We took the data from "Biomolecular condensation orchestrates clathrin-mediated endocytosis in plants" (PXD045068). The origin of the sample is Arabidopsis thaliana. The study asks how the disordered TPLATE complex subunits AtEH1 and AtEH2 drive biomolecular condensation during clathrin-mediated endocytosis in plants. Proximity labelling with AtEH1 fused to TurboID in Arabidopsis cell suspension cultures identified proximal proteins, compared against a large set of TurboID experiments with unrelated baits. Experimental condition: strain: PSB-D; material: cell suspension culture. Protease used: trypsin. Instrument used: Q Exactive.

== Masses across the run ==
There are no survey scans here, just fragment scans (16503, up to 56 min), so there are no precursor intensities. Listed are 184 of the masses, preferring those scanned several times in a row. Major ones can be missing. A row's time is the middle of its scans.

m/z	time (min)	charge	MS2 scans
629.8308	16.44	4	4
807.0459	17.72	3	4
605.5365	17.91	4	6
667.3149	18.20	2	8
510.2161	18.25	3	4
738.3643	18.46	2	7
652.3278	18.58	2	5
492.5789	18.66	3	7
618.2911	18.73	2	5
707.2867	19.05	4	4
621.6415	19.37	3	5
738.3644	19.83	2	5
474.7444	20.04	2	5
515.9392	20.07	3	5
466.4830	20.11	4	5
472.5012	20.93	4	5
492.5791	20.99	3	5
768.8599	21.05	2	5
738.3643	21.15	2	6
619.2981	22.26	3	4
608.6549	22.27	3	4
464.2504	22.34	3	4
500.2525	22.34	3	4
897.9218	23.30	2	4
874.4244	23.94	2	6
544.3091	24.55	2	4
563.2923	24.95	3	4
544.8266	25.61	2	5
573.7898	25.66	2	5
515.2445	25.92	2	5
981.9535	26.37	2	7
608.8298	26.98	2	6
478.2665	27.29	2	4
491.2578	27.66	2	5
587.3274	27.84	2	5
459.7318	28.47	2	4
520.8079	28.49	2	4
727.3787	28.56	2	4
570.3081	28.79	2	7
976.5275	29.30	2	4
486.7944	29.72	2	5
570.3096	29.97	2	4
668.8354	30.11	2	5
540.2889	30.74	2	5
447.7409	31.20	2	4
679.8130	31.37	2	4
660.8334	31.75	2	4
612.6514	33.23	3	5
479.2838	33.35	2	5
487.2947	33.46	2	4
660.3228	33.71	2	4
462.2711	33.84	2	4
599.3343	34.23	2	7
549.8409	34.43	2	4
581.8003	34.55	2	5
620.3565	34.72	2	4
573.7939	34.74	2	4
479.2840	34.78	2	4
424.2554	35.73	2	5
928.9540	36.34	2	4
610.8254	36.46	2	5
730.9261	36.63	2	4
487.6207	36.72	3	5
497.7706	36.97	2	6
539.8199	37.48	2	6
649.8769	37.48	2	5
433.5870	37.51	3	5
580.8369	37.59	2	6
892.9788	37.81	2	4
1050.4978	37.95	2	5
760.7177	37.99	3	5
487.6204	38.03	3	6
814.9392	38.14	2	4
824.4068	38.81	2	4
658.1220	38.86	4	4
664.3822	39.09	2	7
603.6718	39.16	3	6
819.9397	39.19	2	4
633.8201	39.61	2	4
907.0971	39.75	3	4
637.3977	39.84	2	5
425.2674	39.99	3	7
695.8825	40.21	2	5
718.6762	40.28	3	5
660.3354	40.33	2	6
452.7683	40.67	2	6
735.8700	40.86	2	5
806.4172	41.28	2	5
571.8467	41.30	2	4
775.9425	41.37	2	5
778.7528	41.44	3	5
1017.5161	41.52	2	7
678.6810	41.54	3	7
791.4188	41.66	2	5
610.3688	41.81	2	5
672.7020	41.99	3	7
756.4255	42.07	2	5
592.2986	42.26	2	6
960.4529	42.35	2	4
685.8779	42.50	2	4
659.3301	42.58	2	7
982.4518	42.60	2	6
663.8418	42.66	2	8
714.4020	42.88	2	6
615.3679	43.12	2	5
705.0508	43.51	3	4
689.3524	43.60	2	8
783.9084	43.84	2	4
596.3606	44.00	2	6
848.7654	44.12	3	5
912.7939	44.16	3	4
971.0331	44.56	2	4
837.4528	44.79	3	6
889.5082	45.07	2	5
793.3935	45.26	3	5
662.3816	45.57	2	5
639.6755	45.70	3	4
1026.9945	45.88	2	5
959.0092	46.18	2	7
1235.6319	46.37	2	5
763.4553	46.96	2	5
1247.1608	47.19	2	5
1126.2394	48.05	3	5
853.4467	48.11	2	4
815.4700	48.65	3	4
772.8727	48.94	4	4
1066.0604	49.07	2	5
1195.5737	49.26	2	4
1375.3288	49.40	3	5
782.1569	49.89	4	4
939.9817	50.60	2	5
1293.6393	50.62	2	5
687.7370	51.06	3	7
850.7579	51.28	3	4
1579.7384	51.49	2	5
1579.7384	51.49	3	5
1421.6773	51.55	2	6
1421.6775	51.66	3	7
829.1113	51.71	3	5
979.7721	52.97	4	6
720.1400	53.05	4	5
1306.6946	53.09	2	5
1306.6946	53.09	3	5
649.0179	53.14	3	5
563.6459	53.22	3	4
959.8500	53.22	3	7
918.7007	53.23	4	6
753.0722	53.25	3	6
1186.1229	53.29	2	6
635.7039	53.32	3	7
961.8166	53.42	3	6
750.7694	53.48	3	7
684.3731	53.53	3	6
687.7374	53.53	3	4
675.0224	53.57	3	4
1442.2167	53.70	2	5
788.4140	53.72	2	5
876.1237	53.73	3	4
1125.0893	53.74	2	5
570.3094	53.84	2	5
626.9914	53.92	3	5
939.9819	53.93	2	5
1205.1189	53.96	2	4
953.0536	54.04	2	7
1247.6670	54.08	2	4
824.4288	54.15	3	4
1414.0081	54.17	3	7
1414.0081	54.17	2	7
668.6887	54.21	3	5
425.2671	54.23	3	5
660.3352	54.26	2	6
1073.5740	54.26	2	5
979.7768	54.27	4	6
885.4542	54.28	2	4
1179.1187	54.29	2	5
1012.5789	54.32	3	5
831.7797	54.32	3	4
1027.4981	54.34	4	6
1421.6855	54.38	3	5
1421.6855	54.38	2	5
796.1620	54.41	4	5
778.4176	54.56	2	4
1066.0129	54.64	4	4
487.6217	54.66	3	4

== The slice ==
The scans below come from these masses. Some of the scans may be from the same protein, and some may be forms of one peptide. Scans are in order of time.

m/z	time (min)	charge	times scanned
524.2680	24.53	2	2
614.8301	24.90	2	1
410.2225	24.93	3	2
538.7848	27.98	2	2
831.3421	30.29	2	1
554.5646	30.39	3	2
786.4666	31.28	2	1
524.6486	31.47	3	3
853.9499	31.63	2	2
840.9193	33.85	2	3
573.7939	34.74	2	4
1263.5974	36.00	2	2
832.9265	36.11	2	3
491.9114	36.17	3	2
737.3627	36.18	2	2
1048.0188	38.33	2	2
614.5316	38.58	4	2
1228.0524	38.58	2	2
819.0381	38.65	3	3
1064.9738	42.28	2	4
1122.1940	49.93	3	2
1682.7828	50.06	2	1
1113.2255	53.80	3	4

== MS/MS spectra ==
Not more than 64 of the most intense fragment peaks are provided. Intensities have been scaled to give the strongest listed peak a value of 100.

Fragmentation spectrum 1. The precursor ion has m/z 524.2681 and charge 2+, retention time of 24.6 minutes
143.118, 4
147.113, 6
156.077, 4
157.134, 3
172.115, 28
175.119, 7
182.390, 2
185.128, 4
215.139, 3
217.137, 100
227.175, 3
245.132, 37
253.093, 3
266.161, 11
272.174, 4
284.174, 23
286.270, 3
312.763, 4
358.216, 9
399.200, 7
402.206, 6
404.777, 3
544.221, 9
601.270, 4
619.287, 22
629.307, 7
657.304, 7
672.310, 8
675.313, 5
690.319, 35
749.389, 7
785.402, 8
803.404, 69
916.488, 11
Possible sequences:
- MILAGYDHK | 99%
From: Acetyl-CoA carboxylase 2 (ACC2, F4I1L3)
Ions assigned:
147.113  y1
157.134  int. LA-CO
185.128  int. LA
217.137  a2
227.175  int. IL
245.132  b2
253.093  int. DH
266.161  y2-H2O
284.174  y2
358.216  b3
399.200  y3
402.206  y7²⁺
601.270  y5-H2O
619.287  y5
672.310  y6-H2O
690.319  y6
785.402  y7-H2O
803.404  y7
916.488  y8

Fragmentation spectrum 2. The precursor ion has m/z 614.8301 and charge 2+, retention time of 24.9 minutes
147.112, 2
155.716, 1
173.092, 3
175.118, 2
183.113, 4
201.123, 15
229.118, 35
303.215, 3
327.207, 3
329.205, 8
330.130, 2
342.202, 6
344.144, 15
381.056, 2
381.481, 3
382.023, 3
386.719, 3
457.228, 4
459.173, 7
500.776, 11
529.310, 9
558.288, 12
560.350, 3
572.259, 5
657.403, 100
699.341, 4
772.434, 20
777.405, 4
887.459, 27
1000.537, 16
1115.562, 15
Possible sequences:
- LDLDDPSAVRK | 99%
From: Acetyl-CoA carboxylase 2 (ACC2, F4I1L3) (or a close relative)
Ions assigned:
147.112  y1
201.123  a2
229.118  b2
303.215  y2
329.205  y6²⁺
342.202  b3
344.144  int. DLD
386.719  y7²⁺
457.228  b4
459.173  int. DLDD
500.776  y9²⁺
558.288  y10²⁺
560.350  y5
572.259  b5
657.403  y6
772.434  y7
887.459  y8
1000.537  y9
1115.562  y10

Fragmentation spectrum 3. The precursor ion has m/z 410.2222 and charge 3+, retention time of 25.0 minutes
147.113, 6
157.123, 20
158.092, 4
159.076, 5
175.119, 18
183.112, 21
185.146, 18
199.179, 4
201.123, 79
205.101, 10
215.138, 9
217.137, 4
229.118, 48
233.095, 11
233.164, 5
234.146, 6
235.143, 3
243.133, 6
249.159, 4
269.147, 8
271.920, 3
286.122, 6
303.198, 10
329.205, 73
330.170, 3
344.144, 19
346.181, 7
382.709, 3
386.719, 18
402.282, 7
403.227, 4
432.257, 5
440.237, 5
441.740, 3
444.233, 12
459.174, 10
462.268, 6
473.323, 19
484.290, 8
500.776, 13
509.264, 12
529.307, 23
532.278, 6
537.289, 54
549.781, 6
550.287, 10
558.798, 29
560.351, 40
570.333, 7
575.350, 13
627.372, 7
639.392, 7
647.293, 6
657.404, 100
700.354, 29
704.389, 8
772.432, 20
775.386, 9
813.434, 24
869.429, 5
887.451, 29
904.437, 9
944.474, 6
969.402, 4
Same neutral mass as scan 2, at another charge and at about the same time. Shared peaks include scan 2's y1, y5, y6, y6²⁺, y7, y7²⁺, y8 and y9²⁺.
Possible sequences:
- LDLDDPSAVRK | 99%
From: Acetyl-CoA carboxylase 2 (ACC2, F4I1L3) (or a close relative)
Ions assigned:
147.113  y1
159.076  int. SA
201.123  a2
229.118  b2
329.205  y6²⁺
344.144  int. DLD
386.719  y7²⁺
402.282  y3
444.233  y8²⁺
459.174  int. DLDD
473.323  y4
500.776  y9²⁺
549.781  y10-NH3²⁺
560.351  y5
639.392  y6-H2O
657.404  y6
772.432  y7
887.451  y8

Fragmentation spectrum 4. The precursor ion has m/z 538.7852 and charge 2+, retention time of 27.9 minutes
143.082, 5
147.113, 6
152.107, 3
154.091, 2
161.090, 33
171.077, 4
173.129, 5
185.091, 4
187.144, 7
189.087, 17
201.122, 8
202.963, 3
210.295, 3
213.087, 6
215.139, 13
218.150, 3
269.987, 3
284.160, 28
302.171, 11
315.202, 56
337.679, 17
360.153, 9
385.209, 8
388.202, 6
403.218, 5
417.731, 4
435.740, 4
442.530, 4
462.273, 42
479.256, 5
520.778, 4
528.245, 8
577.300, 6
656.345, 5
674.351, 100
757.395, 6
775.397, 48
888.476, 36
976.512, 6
Possible sequences:
- TSLTPDFPAK | 99%
From: Acetyl-CoA carboxylase 2 (ACC2, F4I1L3)
Ions assigned:
147.113  y1
161.090  a2
171.077  b2-H2O
185.091  int. PD-CO
187.144  int. LT-CO
189.087  b2
201.122  y2-NH3
213.087  int. PD
215.139  int. LT
218.150  y2
284.160  b3-H2O
302.171  b3
315.202  y3
337.679  y6²⁺
360.153  int. PDF
385.209  b4-H2O
388.202  y7²⁺
403.218  b4
435.740  y8-H2O²⁺
462.273  y4
479.256  y9-H2O²⁺
528.245  int. PDFPA
577.300  y5
656.345  y6-H2O
674.351  y6
757.395  y7-H2O
775.397  y7
888.476  y8

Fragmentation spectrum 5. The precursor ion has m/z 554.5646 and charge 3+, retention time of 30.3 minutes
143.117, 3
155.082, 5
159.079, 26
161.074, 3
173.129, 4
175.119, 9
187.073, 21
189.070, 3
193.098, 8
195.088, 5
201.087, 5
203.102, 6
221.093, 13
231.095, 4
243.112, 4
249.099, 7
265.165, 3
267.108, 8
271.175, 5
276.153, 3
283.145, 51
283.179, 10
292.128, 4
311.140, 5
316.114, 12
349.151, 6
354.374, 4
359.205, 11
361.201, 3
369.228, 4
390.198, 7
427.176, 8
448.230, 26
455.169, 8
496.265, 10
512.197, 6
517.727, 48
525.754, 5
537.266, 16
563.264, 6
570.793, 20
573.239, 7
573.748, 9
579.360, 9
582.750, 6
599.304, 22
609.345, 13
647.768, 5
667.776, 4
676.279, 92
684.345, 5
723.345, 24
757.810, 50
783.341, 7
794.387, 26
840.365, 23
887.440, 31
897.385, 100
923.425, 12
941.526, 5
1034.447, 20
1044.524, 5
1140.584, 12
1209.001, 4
Possible sequences:
- FYGMEHGGGYDSWR | 99%
From: Acetyl-CoA carboxylase 2 (ACC2, F4I1L3)
Ions assigned:
161.074  int. GM-CO
175.119  y1
189.070  int. GM
193.098  int. YG-CO
195.088  int. HG
221.093  int. YG
249.099  int. EH-H2O
267.108  int. EH
283.145  a2
311.140  b2
361.201  y2
448.230  y3
455.169  int. GMEH
517.727  y9²⁺
563.264  y4
573.239  y10-H2O²⁺
647.768  y11²⁺
676.279  y12²⁺
757.810  y13²⁺
783.341  y6
840.365  y7
897.385  y8
1034.447  y9

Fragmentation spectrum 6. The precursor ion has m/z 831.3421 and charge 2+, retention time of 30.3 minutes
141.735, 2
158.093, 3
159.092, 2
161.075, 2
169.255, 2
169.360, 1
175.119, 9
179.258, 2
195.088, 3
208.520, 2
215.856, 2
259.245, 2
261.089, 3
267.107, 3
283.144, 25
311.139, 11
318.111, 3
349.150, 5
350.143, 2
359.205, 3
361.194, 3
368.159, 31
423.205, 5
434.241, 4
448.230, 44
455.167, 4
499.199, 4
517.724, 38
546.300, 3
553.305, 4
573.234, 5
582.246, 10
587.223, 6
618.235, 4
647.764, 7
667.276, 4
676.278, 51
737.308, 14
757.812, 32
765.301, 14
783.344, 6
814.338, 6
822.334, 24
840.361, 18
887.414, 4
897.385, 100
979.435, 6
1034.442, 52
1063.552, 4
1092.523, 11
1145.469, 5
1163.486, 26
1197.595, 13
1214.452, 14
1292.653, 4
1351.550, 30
Same neutral mass as scan 5, at another charge and at about the same time. Recurring here: scan 5's y6, y7, y8, y9, y9²⁺, y11²⁺, y12²⁺ and y13²⁺.
Possible sequences:
- FYGMEHGGGYDSWR | 99%
From: Acetyl-CoA carboxylase 2 (ACC2, F4I1L3)
Ions assigned:
158.093  y1-NH3
159.092  immonium W
175.119  y1
195.088  int. HG
261.089  int. ME
267.107  int. EH
283.144  a2
311.139  b2
318.111  int. GME
361.194  y2
368.159  b3
448.230  y3
455.167  int. GMEH
499.199  b4
517.724  y9²⁺
573.234  y10-H2O²⁺
582.246  y10²⁺
647.764  y11²⁺
667.276  y12-H2O²⁺
676.278  y12²⁺
737.308  a6
757.812  y13²⁺
765.301  b6
783.344  y6
840.361  y7
897.385  y8
1034.442  y9
1145.469  y10-H2O
1163.486  y10
1214.452  b11
1351.550  y12

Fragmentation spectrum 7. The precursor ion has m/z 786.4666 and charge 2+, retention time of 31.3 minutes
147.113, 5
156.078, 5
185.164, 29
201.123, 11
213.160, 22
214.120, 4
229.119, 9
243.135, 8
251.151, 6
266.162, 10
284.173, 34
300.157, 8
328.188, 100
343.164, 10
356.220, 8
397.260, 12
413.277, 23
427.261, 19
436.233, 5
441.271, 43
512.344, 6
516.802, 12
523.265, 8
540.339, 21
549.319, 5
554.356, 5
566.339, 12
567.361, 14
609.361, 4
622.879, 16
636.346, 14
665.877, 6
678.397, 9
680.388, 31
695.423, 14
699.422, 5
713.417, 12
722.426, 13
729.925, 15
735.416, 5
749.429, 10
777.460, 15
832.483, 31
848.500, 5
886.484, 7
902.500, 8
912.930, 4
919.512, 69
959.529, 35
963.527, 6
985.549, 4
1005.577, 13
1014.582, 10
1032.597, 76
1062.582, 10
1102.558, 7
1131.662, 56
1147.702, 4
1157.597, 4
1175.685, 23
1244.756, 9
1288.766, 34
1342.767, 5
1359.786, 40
Possible sequences:
- IVDIVLSHQGIIHK | 99%
From: Acetyl-CoA carboxylase 2 (ACC2, F4I1L3)
Ions assigned:
147.113  y1
185.164  a2
201.123  int. LS
213.160  b2
229.119  int. DI
251.151  int. IH
266.162  y2-H2O
284.173  y2
328.188  b3
397.260  y3
413.277  a4
436.233  int. HQGI
441.271  b4
512.344  a5
516.802  y9²⁺
540.339  b5
566.339  y10²⁺
567.361  y5
622.879  y11²⁺
678.397  y6-NH3
680.388  y12²⁺
695.423  y6
713.417  b13²⁺
729.925  y13²⁺
777.460  precursor-H2O²⁺
832.483  y7
919.512  y8
1005.577  b9
1014.582  y9-H2O
1032.597  y9
1131.662  y10
1175.685  b11
1244.756  y11
1288.766  b12
1359.786  y12

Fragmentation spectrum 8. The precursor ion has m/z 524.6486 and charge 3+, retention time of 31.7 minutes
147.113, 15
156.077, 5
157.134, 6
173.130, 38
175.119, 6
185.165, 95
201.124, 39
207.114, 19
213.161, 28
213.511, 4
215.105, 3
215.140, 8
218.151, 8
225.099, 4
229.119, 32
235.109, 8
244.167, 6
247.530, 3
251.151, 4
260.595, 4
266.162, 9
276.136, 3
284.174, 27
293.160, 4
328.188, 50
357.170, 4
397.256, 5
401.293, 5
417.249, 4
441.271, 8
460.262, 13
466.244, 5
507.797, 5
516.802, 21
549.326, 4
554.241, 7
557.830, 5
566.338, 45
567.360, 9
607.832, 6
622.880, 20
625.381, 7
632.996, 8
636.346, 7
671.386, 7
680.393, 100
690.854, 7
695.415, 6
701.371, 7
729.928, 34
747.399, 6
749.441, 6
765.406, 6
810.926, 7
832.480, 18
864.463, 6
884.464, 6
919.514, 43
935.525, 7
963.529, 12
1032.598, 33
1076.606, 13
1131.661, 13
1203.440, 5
Same neutral mass as scan 7, in a different charge state and at about the same time. Recurring here: scan 7's y8, y9, y9²⁺, y10, y10²⁺, y11²⁺, y12²⁺ and y13²⁺.
Possible sequences:
- IVDIVLSHQGIIHK | 99%
From: Acetyl-CoA carboxylase 2 (ACC2, F4I1L3)
Ions assigned:
147.113  y1
173.130  int. LS-CO
185.165  a2
201.124  int. LS
213.161  b2
215.105  int. VD
225.099  int. SH
229.119  int. DI
251.151  int. IH
266.162  y2-H2O
284.174  y2
328.188  b3
397.256  y3
441.271  b4
460.262  y8²⁺
466.244  int. LSHQ
507.797  y9-H2O²⁺
516.802  y9²⁺
557.830  y10-NH3²⁺
566.338  y10²⁺
567.360  y5
622.880  y11²⁺
671.386  y12-H2O²⁺
680.393  y12²⁺
695.415  y6
729.928  y13²⁺
832.480  y7
919.514  y8
1032.598  y9
1131.661  y10

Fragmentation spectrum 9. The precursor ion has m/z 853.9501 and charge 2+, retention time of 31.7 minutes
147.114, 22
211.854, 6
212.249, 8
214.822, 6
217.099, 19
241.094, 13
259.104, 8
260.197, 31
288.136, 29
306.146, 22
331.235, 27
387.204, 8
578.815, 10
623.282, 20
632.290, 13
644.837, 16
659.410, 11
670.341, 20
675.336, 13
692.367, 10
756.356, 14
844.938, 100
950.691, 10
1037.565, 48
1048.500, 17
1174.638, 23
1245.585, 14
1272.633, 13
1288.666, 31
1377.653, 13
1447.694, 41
Possible sequences:
- FSALNHTNYSQLALK | 99%
From: Acetyl-CoA carboxylase 2 (ACC2, F4I1L3)
Ions assigned:
147.114  y1
217.099  b2-H2O
260.197  y2
288.136  b3-H2O
306.146  b3
331.235  y3
578.815  y10-H2O²⁺
623.282  b11-H2O²⁺
632.290  b11²⁺
644.837  y11²⁺
659.410  y6
670.341  b6
692.367  y12-H2O²⁺
844.938  precursor-H2O²⁺
1037.565  y9
1048.500  b9
1174.638  y10
1245.585  b11-H2O
1288.666  y11
1447.694  b13

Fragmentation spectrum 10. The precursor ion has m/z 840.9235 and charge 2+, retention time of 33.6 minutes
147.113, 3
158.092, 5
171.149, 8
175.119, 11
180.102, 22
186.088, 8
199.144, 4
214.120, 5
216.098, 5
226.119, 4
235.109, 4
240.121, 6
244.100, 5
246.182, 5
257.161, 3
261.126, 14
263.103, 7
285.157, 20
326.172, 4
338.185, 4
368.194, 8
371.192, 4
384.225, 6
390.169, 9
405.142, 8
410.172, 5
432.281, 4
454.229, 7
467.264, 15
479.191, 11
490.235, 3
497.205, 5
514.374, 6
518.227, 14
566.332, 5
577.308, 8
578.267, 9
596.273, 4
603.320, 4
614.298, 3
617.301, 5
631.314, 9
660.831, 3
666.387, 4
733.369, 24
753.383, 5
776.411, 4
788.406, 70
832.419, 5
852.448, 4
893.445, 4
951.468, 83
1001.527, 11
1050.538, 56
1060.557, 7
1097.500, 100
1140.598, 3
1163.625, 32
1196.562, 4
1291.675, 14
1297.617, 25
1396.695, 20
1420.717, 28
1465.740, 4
Possible sequences:
- LM[+15.9949]EQLVYPNPAAYR | 99%
From: Acetyl-CoA carboxylase 2 (ACC2, F4I1L3) (or a close relative)
Ions assigned:
158.092  y1-NH3
175.119  y1
235.109  int. AY
261.126  b2
326.172  b3-CH4SO
338.185  y2
371.192  int. EQL
390.169  b3
405.142  int. M[+15.9949]EQ
454.229  b4-CH4SO
490.235  a4
518.227  b4
577.308  y5
603.320  a5
614.298  int. PNPAAY
631.314  b5
666.387  b6-CH4SO
788.406  y7
832.419  precursor-NH3²⁺
893.445  b7
951.468  y8
1050.538  y9
1163.625  y10
1291.675  y11
1420.717  y12

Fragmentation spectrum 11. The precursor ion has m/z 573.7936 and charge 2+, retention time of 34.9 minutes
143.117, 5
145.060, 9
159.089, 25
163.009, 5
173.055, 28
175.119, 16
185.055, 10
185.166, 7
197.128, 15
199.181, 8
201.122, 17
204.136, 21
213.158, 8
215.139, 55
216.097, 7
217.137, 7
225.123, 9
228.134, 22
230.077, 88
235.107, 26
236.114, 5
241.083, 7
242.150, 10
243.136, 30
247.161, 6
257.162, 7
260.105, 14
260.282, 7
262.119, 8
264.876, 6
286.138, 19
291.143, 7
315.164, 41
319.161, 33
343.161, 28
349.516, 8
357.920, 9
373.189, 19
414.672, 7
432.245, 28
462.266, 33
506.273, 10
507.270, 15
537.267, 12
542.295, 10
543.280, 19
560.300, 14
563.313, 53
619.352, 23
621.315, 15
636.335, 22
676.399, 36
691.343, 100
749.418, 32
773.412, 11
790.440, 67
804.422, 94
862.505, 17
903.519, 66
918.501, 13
Possible sequences:
- DGGLLMQLDGK | 99%
From: Acetyl-CoA carboxylase 2 (ACC2, F4I1L3) (or a close relative)
Ions assigned:
145.060  a2
173.055  b2
204.136  y2
228.134  int. GGL
230.077  b3
286.138  int. LDG
315.164  a4
319.161  y3
343.161  b4
373.189  int. LMQ
432.245  y4
507.270  y10-H2O²⁺
542.295  y5-H2O
543.280  y5-NH3
560.300  y5
691.343  y6
804.422  y7

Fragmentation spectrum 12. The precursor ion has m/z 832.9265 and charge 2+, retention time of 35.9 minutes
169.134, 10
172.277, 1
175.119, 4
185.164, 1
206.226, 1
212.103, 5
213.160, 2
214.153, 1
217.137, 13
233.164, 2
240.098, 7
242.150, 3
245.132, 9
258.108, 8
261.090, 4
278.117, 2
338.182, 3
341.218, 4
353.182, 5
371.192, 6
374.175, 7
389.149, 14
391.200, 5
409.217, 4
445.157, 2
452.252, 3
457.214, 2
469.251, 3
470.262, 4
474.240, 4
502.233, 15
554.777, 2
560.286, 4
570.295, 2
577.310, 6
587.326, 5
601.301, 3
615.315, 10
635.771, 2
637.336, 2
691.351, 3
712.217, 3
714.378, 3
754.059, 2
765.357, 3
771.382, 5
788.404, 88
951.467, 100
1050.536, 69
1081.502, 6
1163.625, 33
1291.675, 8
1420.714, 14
Compared with scan 10, the neutral mass is about 15.99 Da lighter. Shared peaks include that scan's y2, y5, y7, y8, y9, y10, y11 and y12. Moved by the same mass: that scan's b2 to 245.132, b3 to 374.175, b4 to 502.233, b5 to 615.315.
Possible sequences:
- LMEQLVYPNPAAYR | 99%
From: Acetyl-CoA carboxylase 2 (ACC2, F4I1L3) (or a close relative)
Ions assigned:
175.119  y1
185.164  int. LV-CO
212.103  int. PN
213.160  int. LV
214.153  int. QL-CO
217.137  a2
240.098  int. EQ-H2O
242.150  int. QL
245.132  b2
258.108  int. EQ
261.090  int. ME
338.182  y2
341.218  int. QLV
353.182  int. EQL-H2O
371.192  int. EQL
374.175  b3
389.149  int. MEQ
409.217  y3
470.262  int. EQLV
474.240  a4
502.233  b4
560.286  y5-NH3
577.310  y5
587.326  a5
615.315  b5
691.351  y6
714.378  b6
771.382  y7-NH3
788.404  y7
951.467  y8
1050.536  y9
1163.625  y10
1291.675  y11
1420.714  y12

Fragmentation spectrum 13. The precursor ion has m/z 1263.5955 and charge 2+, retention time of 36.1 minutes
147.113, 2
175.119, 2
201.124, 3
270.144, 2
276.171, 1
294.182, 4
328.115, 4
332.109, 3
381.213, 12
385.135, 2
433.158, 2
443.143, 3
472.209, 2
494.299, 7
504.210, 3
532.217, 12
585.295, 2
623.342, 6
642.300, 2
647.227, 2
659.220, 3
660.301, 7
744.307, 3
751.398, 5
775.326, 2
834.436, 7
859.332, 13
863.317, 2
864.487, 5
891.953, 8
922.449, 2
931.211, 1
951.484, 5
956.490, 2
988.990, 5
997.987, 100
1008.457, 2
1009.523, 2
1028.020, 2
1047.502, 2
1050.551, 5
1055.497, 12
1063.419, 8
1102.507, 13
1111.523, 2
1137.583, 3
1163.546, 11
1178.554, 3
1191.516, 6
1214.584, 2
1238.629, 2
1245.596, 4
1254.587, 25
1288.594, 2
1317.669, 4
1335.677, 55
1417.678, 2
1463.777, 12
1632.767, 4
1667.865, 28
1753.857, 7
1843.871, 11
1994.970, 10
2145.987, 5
Possible sequences:
- VTSEDPDDGFKPTSGEIQELSFK | 99%
From: Acetyl-CoA carboxylase 2 (ACC2, F4I1L3)
Ions assigned:
147.113  y1
201.124  b2
270.144  b3-H2O
276.171  y2-H2O
294.182  y2
328.115  int. DPD
332.109  int. SED
381.213  y3
385.135  int. PDDG
433.158  int. TSED
443.143  int. DPDD
494.299  y4
623.342  y5
660.301  int. PDDGFK
744.307  b7
751.398  y6
834.436  y15²⁺
859.332  b8
864.487  y7
891.953  y16²⁺
988.990  y18-H2O²⁺
997.987  y18²⁺
1050.551  y9
1055.497  y19²⁺
1063.419  b10
1111.523  y20-NH3²⁺
1137.583  y10
1163.546  y21²⁺
1191.516  b11
1238.629  y11
1254.587  precursor-H2O²⁺
1317.669  y12-H2O
1335.677  y12
1463.777  y13
1667.865  y15
1994.970  y18
2145.987  b20

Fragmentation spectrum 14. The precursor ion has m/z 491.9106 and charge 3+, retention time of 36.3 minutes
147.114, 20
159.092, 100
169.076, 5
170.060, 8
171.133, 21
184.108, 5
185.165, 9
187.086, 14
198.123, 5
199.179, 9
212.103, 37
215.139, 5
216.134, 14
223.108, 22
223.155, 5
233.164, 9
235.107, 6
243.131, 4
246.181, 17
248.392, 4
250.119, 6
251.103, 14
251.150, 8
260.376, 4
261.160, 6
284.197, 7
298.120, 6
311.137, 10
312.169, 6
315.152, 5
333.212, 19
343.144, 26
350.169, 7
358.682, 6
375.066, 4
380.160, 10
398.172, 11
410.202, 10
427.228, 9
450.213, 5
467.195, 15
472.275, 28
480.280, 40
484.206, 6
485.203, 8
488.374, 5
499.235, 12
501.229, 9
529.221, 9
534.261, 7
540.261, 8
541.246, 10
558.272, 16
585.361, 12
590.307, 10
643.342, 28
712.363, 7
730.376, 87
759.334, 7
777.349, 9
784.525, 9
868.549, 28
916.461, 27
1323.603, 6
Possible sequences:
- SKPNMWSYFSVK | 99%
From: Acetyl-CoA carboxylase 2 (ACC2, F4I1L3)
Ions assigned:
147.114  y1
159.092  immonium W
184.108  int. PN-CO
198.123  b2-H2O
212.103  int. PN
216.134  b2
223.108  int. SY-CO
235.107  int. FS
246.181  y2
251.103  int. SY
311.137  int. YF
333.212  y3
343.144  int. PNM
380.160  int. SYF-H2O
398.172  int. SYF
410.202  b4-NH3
427.228  b4
450.213  y7-NH3²⁺
480.280  y4
485.203  int. SYFS
529.221  int. PNMW
540.261  b5-H2O
541.246  b5-NH3
558.272  b5
643.342  y5
712.363  y6-H2O
730.376  y6
916.461  y7

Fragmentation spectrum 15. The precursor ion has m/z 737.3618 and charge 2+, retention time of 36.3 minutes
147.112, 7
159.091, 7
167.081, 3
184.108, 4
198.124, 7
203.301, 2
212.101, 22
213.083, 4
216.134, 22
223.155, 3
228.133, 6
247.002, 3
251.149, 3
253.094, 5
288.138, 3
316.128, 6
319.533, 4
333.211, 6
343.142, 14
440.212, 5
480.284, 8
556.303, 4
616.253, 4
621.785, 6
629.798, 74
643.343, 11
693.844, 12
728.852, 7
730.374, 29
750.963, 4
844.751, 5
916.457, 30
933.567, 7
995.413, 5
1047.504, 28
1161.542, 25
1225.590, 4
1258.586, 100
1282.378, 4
The same neutral mass as scan 14, at another charge and at about the same time. The peaks in common include that scan's b2, y1, y3, y4, y5, y6 and y7.
Possible sequences:
- SKPNMWSYFSVK | 99%
From: Acetyl-CoA carboxylase 2 (ACC2, F4I1L3)
Ions assigned:
147.112  y1
159.091  immonium W
184.108  int. PN-CO
198.124  b2-H2O
212.101  int. PN
216.134  b2
333.211  y3
343.142  int. PNM
480.284  y4
616.253  int. PNMWS
629.798  y10²⁺
643.343  y5
693.844  y11²⁺
728.852  precursor-NH3²⁺
730.374  y6
916.457  y7
1047.504  y8
1161.542  y9
1258.586  y10

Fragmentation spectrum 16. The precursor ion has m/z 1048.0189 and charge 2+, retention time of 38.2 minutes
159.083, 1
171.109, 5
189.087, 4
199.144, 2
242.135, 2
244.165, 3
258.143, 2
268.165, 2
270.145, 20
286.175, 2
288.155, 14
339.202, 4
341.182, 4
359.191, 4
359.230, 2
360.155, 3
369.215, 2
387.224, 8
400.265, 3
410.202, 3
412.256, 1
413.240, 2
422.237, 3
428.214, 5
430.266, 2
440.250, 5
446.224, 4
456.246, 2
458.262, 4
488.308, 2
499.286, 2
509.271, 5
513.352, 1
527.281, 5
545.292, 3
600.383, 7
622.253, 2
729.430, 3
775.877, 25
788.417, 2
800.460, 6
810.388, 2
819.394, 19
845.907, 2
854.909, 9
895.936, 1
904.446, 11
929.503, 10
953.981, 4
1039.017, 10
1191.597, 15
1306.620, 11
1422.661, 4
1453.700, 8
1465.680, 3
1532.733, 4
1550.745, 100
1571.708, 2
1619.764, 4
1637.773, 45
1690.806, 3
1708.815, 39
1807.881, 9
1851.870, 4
Possible sequences:
- TSVVASPFDFDEAESLRPK | 99%
From: Acetyl-CoA carboxylase 2 (ACC2, F4I1L3)
Ions assigned:
189.087  b2
199.144  int. VV
244.165  y2
258.143  int. VAS
268.165  int. SVV-H2O
270.145  b3-H2O
286.175  int. SVV
288.155  b3
359.230  a4
360.155  int. PFD
369.215  b4-H2O
387.224  b4
400.265  y3
430.266  a5
440.250  b5-H2O
458.262  b5
513.352  y4
527.281  b6-H2O
545.292  b6
600.383  y5
622.253  int. PFDFD
729.430  y6
775.877  y13²⁺
800.460  y7
810.388  y14-H2O²⁺
819.394  y14²⁺
845.907  y15-H2O²⁺
854.909  y15²⁺
895.936  y16-NH3²⁺
904.446  b9
929.503  y8
953.981  y17²⁺
1039.017  precursor-H2O²⁺
1191.597  y10
1306.620  y11
1453.700  y12
1532.733  y13-H2O
1550.745  y13
1619.764  y14-H2O
1637.773  y14
1690.806  y15-H2O
1708.815  y15
1807.881  y16
1851.870  b17

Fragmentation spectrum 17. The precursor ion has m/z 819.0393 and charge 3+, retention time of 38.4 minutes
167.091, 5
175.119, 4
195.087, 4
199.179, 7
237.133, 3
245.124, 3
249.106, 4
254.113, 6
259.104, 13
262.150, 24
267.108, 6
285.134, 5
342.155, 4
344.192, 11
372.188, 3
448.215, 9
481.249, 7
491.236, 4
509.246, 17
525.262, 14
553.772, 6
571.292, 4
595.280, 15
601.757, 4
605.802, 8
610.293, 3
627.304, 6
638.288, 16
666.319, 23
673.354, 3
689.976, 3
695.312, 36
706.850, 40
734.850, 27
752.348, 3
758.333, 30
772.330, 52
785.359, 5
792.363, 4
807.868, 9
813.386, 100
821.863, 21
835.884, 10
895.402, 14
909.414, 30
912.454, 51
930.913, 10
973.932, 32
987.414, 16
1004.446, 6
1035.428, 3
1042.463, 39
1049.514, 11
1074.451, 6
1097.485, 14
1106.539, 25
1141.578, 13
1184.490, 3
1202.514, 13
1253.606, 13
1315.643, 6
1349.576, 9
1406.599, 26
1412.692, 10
Possible sequences:
- SGGGIHEFSDSQFGHVFAFGESR | 99%
From: Acetyl-CoA carboxylase 2 (ACC2, F4I1L3) (or a close relative)
Ions assigned:
167.091  int. GH-CO
175.119  y1
195.087  int. GH
237.133  int. HV
245.124  y2-NH3
259.104  b4
262.150  y2
267.108  int. HE
342.155  int. FGH
344.192  a5
372.188  b5
448.215  y4
481.249  a6
491.236  b6-H2O
509.246  b6
525.262  y9²⁺
553.772  y10²⁺
595.280  y5
601.757  b12²⁺
610.293  a7
627.304  y11²⁺
638.288  b7
666.319  y6
734.850  y13²⁺
772.330  b15²⁺
785.359  b8
792.363  y14²⁺
813.386  y7
821.863  b16²⁺
835.884  y15²⁺
895.402  b17²⁺
909.414  y16²⁺
912.454  y8
930.913  b18²⁺
973.932  y17²⁺
987.414  b10
1004.446  b19²⁺
1042.463  y18²⁺
1049.514  y9
1074.451  b11
1097.485  b21²⁺
1106.539  y10
1184.490  b12-H2O
1202.514  b12
1253.606  y11
1349.576  b13
1406.599  b14
Probable second peptide in the scan: LLPSSPEELSLYYK [z=2] - y5 673.354, y9 1141.578, y11 1315.643, y12 1412.692

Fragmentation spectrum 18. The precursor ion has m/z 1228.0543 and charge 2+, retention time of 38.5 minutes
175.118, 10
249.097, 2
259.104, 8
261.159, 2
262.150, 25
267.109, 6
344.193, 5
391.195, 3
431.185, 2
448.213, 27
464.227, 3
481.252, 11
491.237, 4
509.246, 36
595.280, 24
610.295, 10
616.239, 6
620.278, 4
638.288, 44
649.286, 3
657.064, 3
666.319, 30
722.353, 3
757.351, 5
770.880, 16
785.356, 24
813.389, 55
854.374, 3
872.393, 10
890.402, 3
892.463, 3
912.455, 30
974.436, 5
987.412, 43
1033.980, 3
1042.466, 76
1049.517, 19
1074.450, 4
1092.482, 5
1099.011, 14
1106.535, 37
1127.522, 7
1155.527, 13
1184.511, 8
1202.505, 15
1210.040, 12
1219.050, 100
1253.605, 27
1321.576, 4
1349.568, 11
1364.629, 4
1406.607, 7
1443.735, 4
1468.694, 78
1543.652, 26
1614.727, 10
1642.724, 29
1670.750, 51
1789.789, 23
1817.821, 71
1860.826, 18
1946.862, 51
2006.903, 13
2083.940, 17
The same neutral mass as scan 17, in a different charge state and at about the same time. Recurring here: that scan's y5, y6, y7, y8, y9, y10, y11 and y18²⁺.
Possible sequences:
- SGGGIHEFSDSQFGHVFAFGESR | 99%
From: Acetyl-CoA carboxylase 2 (ACC2, F4I1L3) (or a close relative)
Ions assigned:
175.118  y1
249.097  int. HE-H2O
259.104  b4
262.150  y2
267.109  int. HE
391.195  y3
431.185  y4-NH3
448.213  y4
481.252  a6
491.237  b6-H2O
509.246  b6
595.280  y5
610.295  a7
620.278  b7-H2O
638.288  b7
649.286  y6-NH3
666.319  y6
785.356  b8
813.389  y7
854.374  b9-H2O
872.393  b9
912.455  y8
987.412  b10
1042.466  y18²⁺
1049.517  y9
1074.450  b11
1099.011  y19²⁺
1106.535  y10
1127.522  y20²⁺
1202.505  b12
1219.050  precursor-H2O²⁺
1253.605  y11
1321.576  a13
1349.568  b13
1364.629  y12-NH3
1406.607  b14
1468.694  y13
1543.652  b15
1614.727  a16
1642.724  b16
1670.750  y15
1789.789  b17
1817.821  y16
1860.826  b18
1946.862  y17
2083.940  y18

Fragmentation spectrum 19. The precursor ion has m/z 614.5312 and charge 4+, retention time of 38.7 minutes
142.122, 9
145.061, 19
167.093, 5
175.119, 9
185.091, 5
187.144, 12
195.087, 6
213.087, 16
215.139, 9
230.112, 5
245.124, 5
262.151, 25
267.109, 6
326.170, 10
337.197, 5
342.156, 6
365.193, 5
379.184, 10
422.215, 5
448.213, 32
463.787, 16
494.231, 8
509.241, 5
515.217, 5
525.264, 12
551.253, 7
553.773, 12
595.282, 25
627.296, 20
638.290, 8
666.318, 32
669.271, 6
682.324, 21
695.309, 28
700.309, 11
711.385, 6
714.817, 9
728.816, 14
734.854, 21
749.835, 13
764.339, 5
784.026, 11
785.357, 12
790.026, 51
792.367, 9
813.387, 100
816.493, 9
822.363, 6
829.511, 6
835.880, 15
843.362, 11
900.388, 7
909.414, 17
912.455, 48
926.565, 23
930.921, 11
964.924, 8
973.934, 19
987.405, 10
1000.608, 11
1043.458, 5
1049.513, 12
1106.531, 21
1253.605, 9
The same neutral mass as scan 17, at another charge and at about the same time. The peaks in common include scan 17's y10²⁺, y11, y11²⁺, y13²⁺, y14²⁺, y15²⁺, y16²⁺ and y17²⁺.
Possible sequences:
- SGGGIHEFSDSQFGHVFAFGESR | 99%
From: Acetyl-CoA carboxylase 2 (ACC2, F4I1L3) (or a close relative)
Ions assigned:
145.061  b2
167.093  int. GH-CO
175.119  y1
195.087  int. GH
245.124  y2-NH3
262.151  y2
267.109  int. HE
342.156  int. FGH
365.193  int. GGIH
448.213  y4
509.241  b6
515.217  b15³⁺
525.264  y9²⁺
553.773  y10²⁺
595.282  y5
627.296  y11²⁺
638.290  b7
666.318  y6
682.324  y12-H2O²⁺
695.309  y18³⁺
734.854  y13²⁺
785.357  b8
790.026  y22³⁺
792.367  y14²⁺
813.387  y7
835.880  y15²⁺
909.414  y16²⁺
912.455  y8
930.921  b18²⁺
964.924  y17-H2O²⁺
973.934  y17²⁺
987.405  b10
1049.513  y9
1106.531  y10
1253.605  y11

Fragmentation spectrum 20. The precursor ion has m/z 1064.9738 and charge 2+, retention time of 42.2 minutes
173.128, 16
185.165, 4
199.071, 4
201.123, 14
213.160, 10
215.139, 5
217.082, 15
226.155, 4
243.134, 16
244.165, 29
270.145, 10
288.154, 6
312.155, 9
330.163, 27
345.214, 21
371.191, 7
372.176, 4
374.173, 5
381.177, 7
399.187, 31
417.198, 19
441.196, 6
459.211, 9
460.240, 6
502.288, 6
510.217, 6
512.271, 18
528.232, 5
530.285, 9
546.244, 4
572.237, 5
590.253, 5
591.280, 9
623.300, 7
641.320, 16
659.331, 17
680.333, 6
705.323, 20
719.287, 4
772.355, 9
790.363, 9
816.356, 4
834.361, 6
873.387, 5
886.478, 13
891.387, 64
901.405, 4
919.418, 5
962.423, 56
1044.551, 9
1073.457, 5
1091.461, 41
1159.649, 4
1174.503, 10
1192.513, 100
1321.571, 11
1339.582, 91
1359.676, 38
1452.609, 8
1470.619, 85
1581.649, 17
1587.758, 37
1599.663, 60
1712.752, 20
Possible sequences:
- SLSELEMFTEAGENMDTPK | 99%
From: Acetyl-CoA carboxylase 2 (ACC2, F4I1L3)
Ions assigned:
173.128  a2
199.071  int. SE-H2O
201.123  b2
215.139  int. EL-CO
217.082  int. SE
226.155  y2-H2O
243.134  int. EL
244.165  y2
270.145  b3-H2O
288.154  b3
312.155  int. LSE-H2O
330.163  int. LSE
345.214  y3
372.176  int. ELE
374.173  int. LEM
399.187  b4-H2O
417.198  b4
459.211  int. SELE
460.240  y4
502.288  a5
512.271  b5-H2O
530.285  b5
591.280  y5
705.323  y6
772.355  b7-H2O
790.363  b7
816.356  y7-H2O
834.361  y7
891.387  y8
919.418  b8-H2O
962.423  y9
1073.457  y10-H2O
1091.461  y10
1174.503  y11-H2O
1192.513  y11
1321.571  y12-H2O
1339.582  y12
1452.609  y13-H2O
1470.619  y13
1581.649  y14-H2O
1599.663  y14
1712.752  y15

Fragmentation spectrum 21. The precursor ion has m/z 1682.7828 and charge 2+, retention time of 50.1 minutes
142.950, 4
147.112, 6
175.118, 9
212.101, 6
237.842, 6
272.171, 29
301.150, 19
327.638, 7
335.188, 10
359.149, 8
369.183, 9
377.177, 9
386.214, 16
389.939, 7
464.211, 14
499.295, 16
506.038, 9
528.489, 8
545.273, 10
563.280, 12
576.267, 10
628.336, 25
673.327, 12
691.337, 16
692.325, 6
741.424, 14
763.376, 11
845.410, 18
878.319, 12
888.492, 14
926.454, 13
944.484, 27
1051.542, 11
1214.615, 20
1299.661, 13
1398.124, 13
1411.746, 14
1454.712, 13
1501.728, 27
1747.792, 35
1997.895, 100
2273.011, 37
Possible sequences:
- SVNYVGAATVEYLYSMDTGEYYFLELNPR | 99%
From: Acetyl-CoA carboxylase 2 (ACC2, F4I1L3) (or a close relative)
Ions assigned:
175.118  y1
212.101  int. NP
272.171  y2
301.150  b3
369.183  y3-NH3
386.214  y3
464.211  b4
499.295  y4
545.273  b5-H2O
563.280  b5
628.336  y5
673.327  b7-H2O
691.337  b7
741.424  y6
845.410  b9-H2O
888.492  y7
944.484  b10-H2O
1051.542  y8
1214.615  y9
1501.728  y12
1747.792  y14
1997.895  y16

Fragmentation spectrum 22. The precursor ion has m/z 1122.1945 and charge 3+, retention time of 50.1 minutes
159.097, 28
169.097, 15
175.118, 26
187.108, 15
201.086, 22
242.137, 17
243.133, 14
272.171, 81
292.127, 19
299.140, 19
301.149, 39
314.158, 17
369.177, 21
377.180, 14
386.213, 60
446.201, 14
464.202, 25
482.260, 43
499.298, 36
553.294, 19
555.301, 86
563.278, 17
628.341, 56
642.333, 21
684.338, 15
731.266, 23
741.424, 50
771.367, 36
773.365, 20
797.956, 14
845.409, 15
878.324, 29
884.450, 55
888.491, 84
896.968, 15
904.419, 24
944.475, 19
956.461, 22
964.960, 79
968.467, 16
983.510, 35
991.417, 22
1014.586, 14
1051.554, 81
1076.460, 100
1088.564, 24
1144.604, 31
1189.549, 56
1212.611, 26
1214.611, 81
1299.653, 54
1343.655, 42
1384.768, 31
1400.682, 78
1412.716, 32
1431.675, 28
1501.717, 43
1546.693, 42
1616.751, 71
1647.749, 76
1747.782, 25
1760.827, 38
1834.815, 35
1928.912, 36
The same neutral mass as scan 21, at another charge and at about the same time. The peaks in common include scan 21's y4, y5, y6, y7, y8, y9, y12 and y14.
Possible sequences:
- SVNYVGAATVEYLYSMDTGEYYFLELNPR | 99%
From: Acetyl-CoA carboxylase 2 (ACC2, F4I1L3) (or a close relative)
Ions assigned:
169.097  b2-H2O
175.118  y1
187.108  b2
243.133  int. LE
272.171  y2
301.149  b3
377.180  int. VNY
386.213  y3
446.201  b4-H2O
499.298  y4
563.278  b5
628.341  y5
741.424  y6
845.409  b9-H2O
888.491  y7
944.475  b10-H2O
1051.554  y8
1214.611  y9
1343.655  y10
1400.682  y11
1501.717  y12
1616.751  y13
1747.782  y14
1834.815  y15

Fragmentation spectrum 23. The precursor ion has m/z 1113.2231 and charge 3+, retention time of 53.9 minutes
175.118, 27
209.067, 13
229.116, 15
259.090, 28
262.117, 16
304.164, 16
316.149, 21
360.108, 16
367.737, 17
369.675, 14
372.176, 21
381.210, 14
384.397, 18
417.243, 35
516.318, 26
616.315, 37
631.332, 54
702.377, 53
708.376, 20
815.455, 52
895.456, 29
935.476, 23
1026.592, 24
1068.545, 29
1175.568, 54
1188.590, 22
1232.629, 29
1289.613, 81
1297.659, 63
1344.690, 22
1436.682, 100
Possible sequences:
- LIVHSLFEEYLSVEELFNDNMLADVIER | 90%
From: Acetyl-CoA carboxylase 2 (ACC2, F4I1L3)
Ions assigned:
175.118  y1
229.116  int. VE
259.090  int. EE
262.117  int. FN
304.164  y2
316.149  int. SVE
372.176  int. EEL
417.243  y3
516.318  y4
616.315  b10²⁺
631.332  y5
702.377  y6
815.455  y7
1175.568  y10
1289.613  y11
1436.682  y12

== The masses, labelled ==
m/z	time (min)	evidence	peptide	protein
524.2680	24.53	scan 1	MILAGYDHK	ACC2
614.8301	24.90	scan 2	LDLDDPSAVRK	ACC2 (or a close relative)
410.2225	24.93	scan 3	LDLDDPSAVRK	ACC2 (or a close relative)
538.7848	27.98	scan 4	TSLTPDFPAK	ACC2
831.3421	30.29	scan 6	FYGMEHGGGYDSWR	ACC2
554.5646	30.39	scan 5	FYGMEHGGGYDSWR	ACC2
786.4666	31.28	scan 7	IVDIVLSHQGIIHK	ACC2
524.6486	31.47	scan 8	IVDIVLSHQGIIHK	ACC2
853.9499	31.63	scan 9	FSALNHTNYSQLALK	ACC2
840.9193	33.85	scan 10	LM[+15.9949]EQLVYPNPAAYR	ACC2 (or a close relative)
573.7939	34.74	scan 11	DGGLLMQLDGK	ACC2 (or a close relative)
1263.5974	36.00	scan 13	VTSEDPDDGFKPTSGEIQELSFK	ACC2
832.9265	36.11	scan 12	LMEQLVYPNPAAYR	ACC2 (or a close relative)
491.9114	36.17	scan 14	SKPNMWSYFSVK	ACC2
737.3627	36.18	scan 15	SKPNMWSYFSVK	ACC2
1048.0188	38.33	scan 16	TSVVASPFDFDEAESLRPK	ACC2
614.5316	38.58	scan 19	SGGGIHEFSDSQFGHVFAFGESR	ACC2 (or a close relative)
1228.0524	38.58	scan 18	SGGGIHEFSDSQFGHVFAFGESR	ACC2 (or a close relative)
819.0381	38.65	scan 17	SGGGIHEFSDSQFGHVFAFGESR	ACC2 (or a close relative)
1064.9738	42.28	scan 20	SLSELEMFTEAGENMDTPK	ACC2
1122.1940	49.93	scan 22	SVNYVGAATVEYLYSMDTGEYYFLELNPR	ACC2 (or a close relative)
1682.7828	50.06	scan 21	SVNYVGAATVEYLYSMDTGEYYFLELNPR	ACC2 (or a close relative)
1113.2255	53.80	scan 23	LIVHSLFEEYLSVEELFNDNMLADVIER	ACC2

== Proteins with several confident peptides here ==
- Scans 1, 2, 3, 4, 5, 6, 7, 8, 9, 10, 11, 12, 13, 14, 15, 16, 17, 18, 19, 20, 21, 22 and 23: 15 peptides of Acetyl-CoA carboxylase 2 (ACC2, F4I1L3). These scans cover residues 430-458, 496-509, 511-529, 537-594, 738-748, 845-855, 889-897, 951-960, 1005-1032, 1044-1057, 1064-1077, 1083-1097 and 1117-1135 of its 2355 residues. 5 of the peptides could also come from a close relative.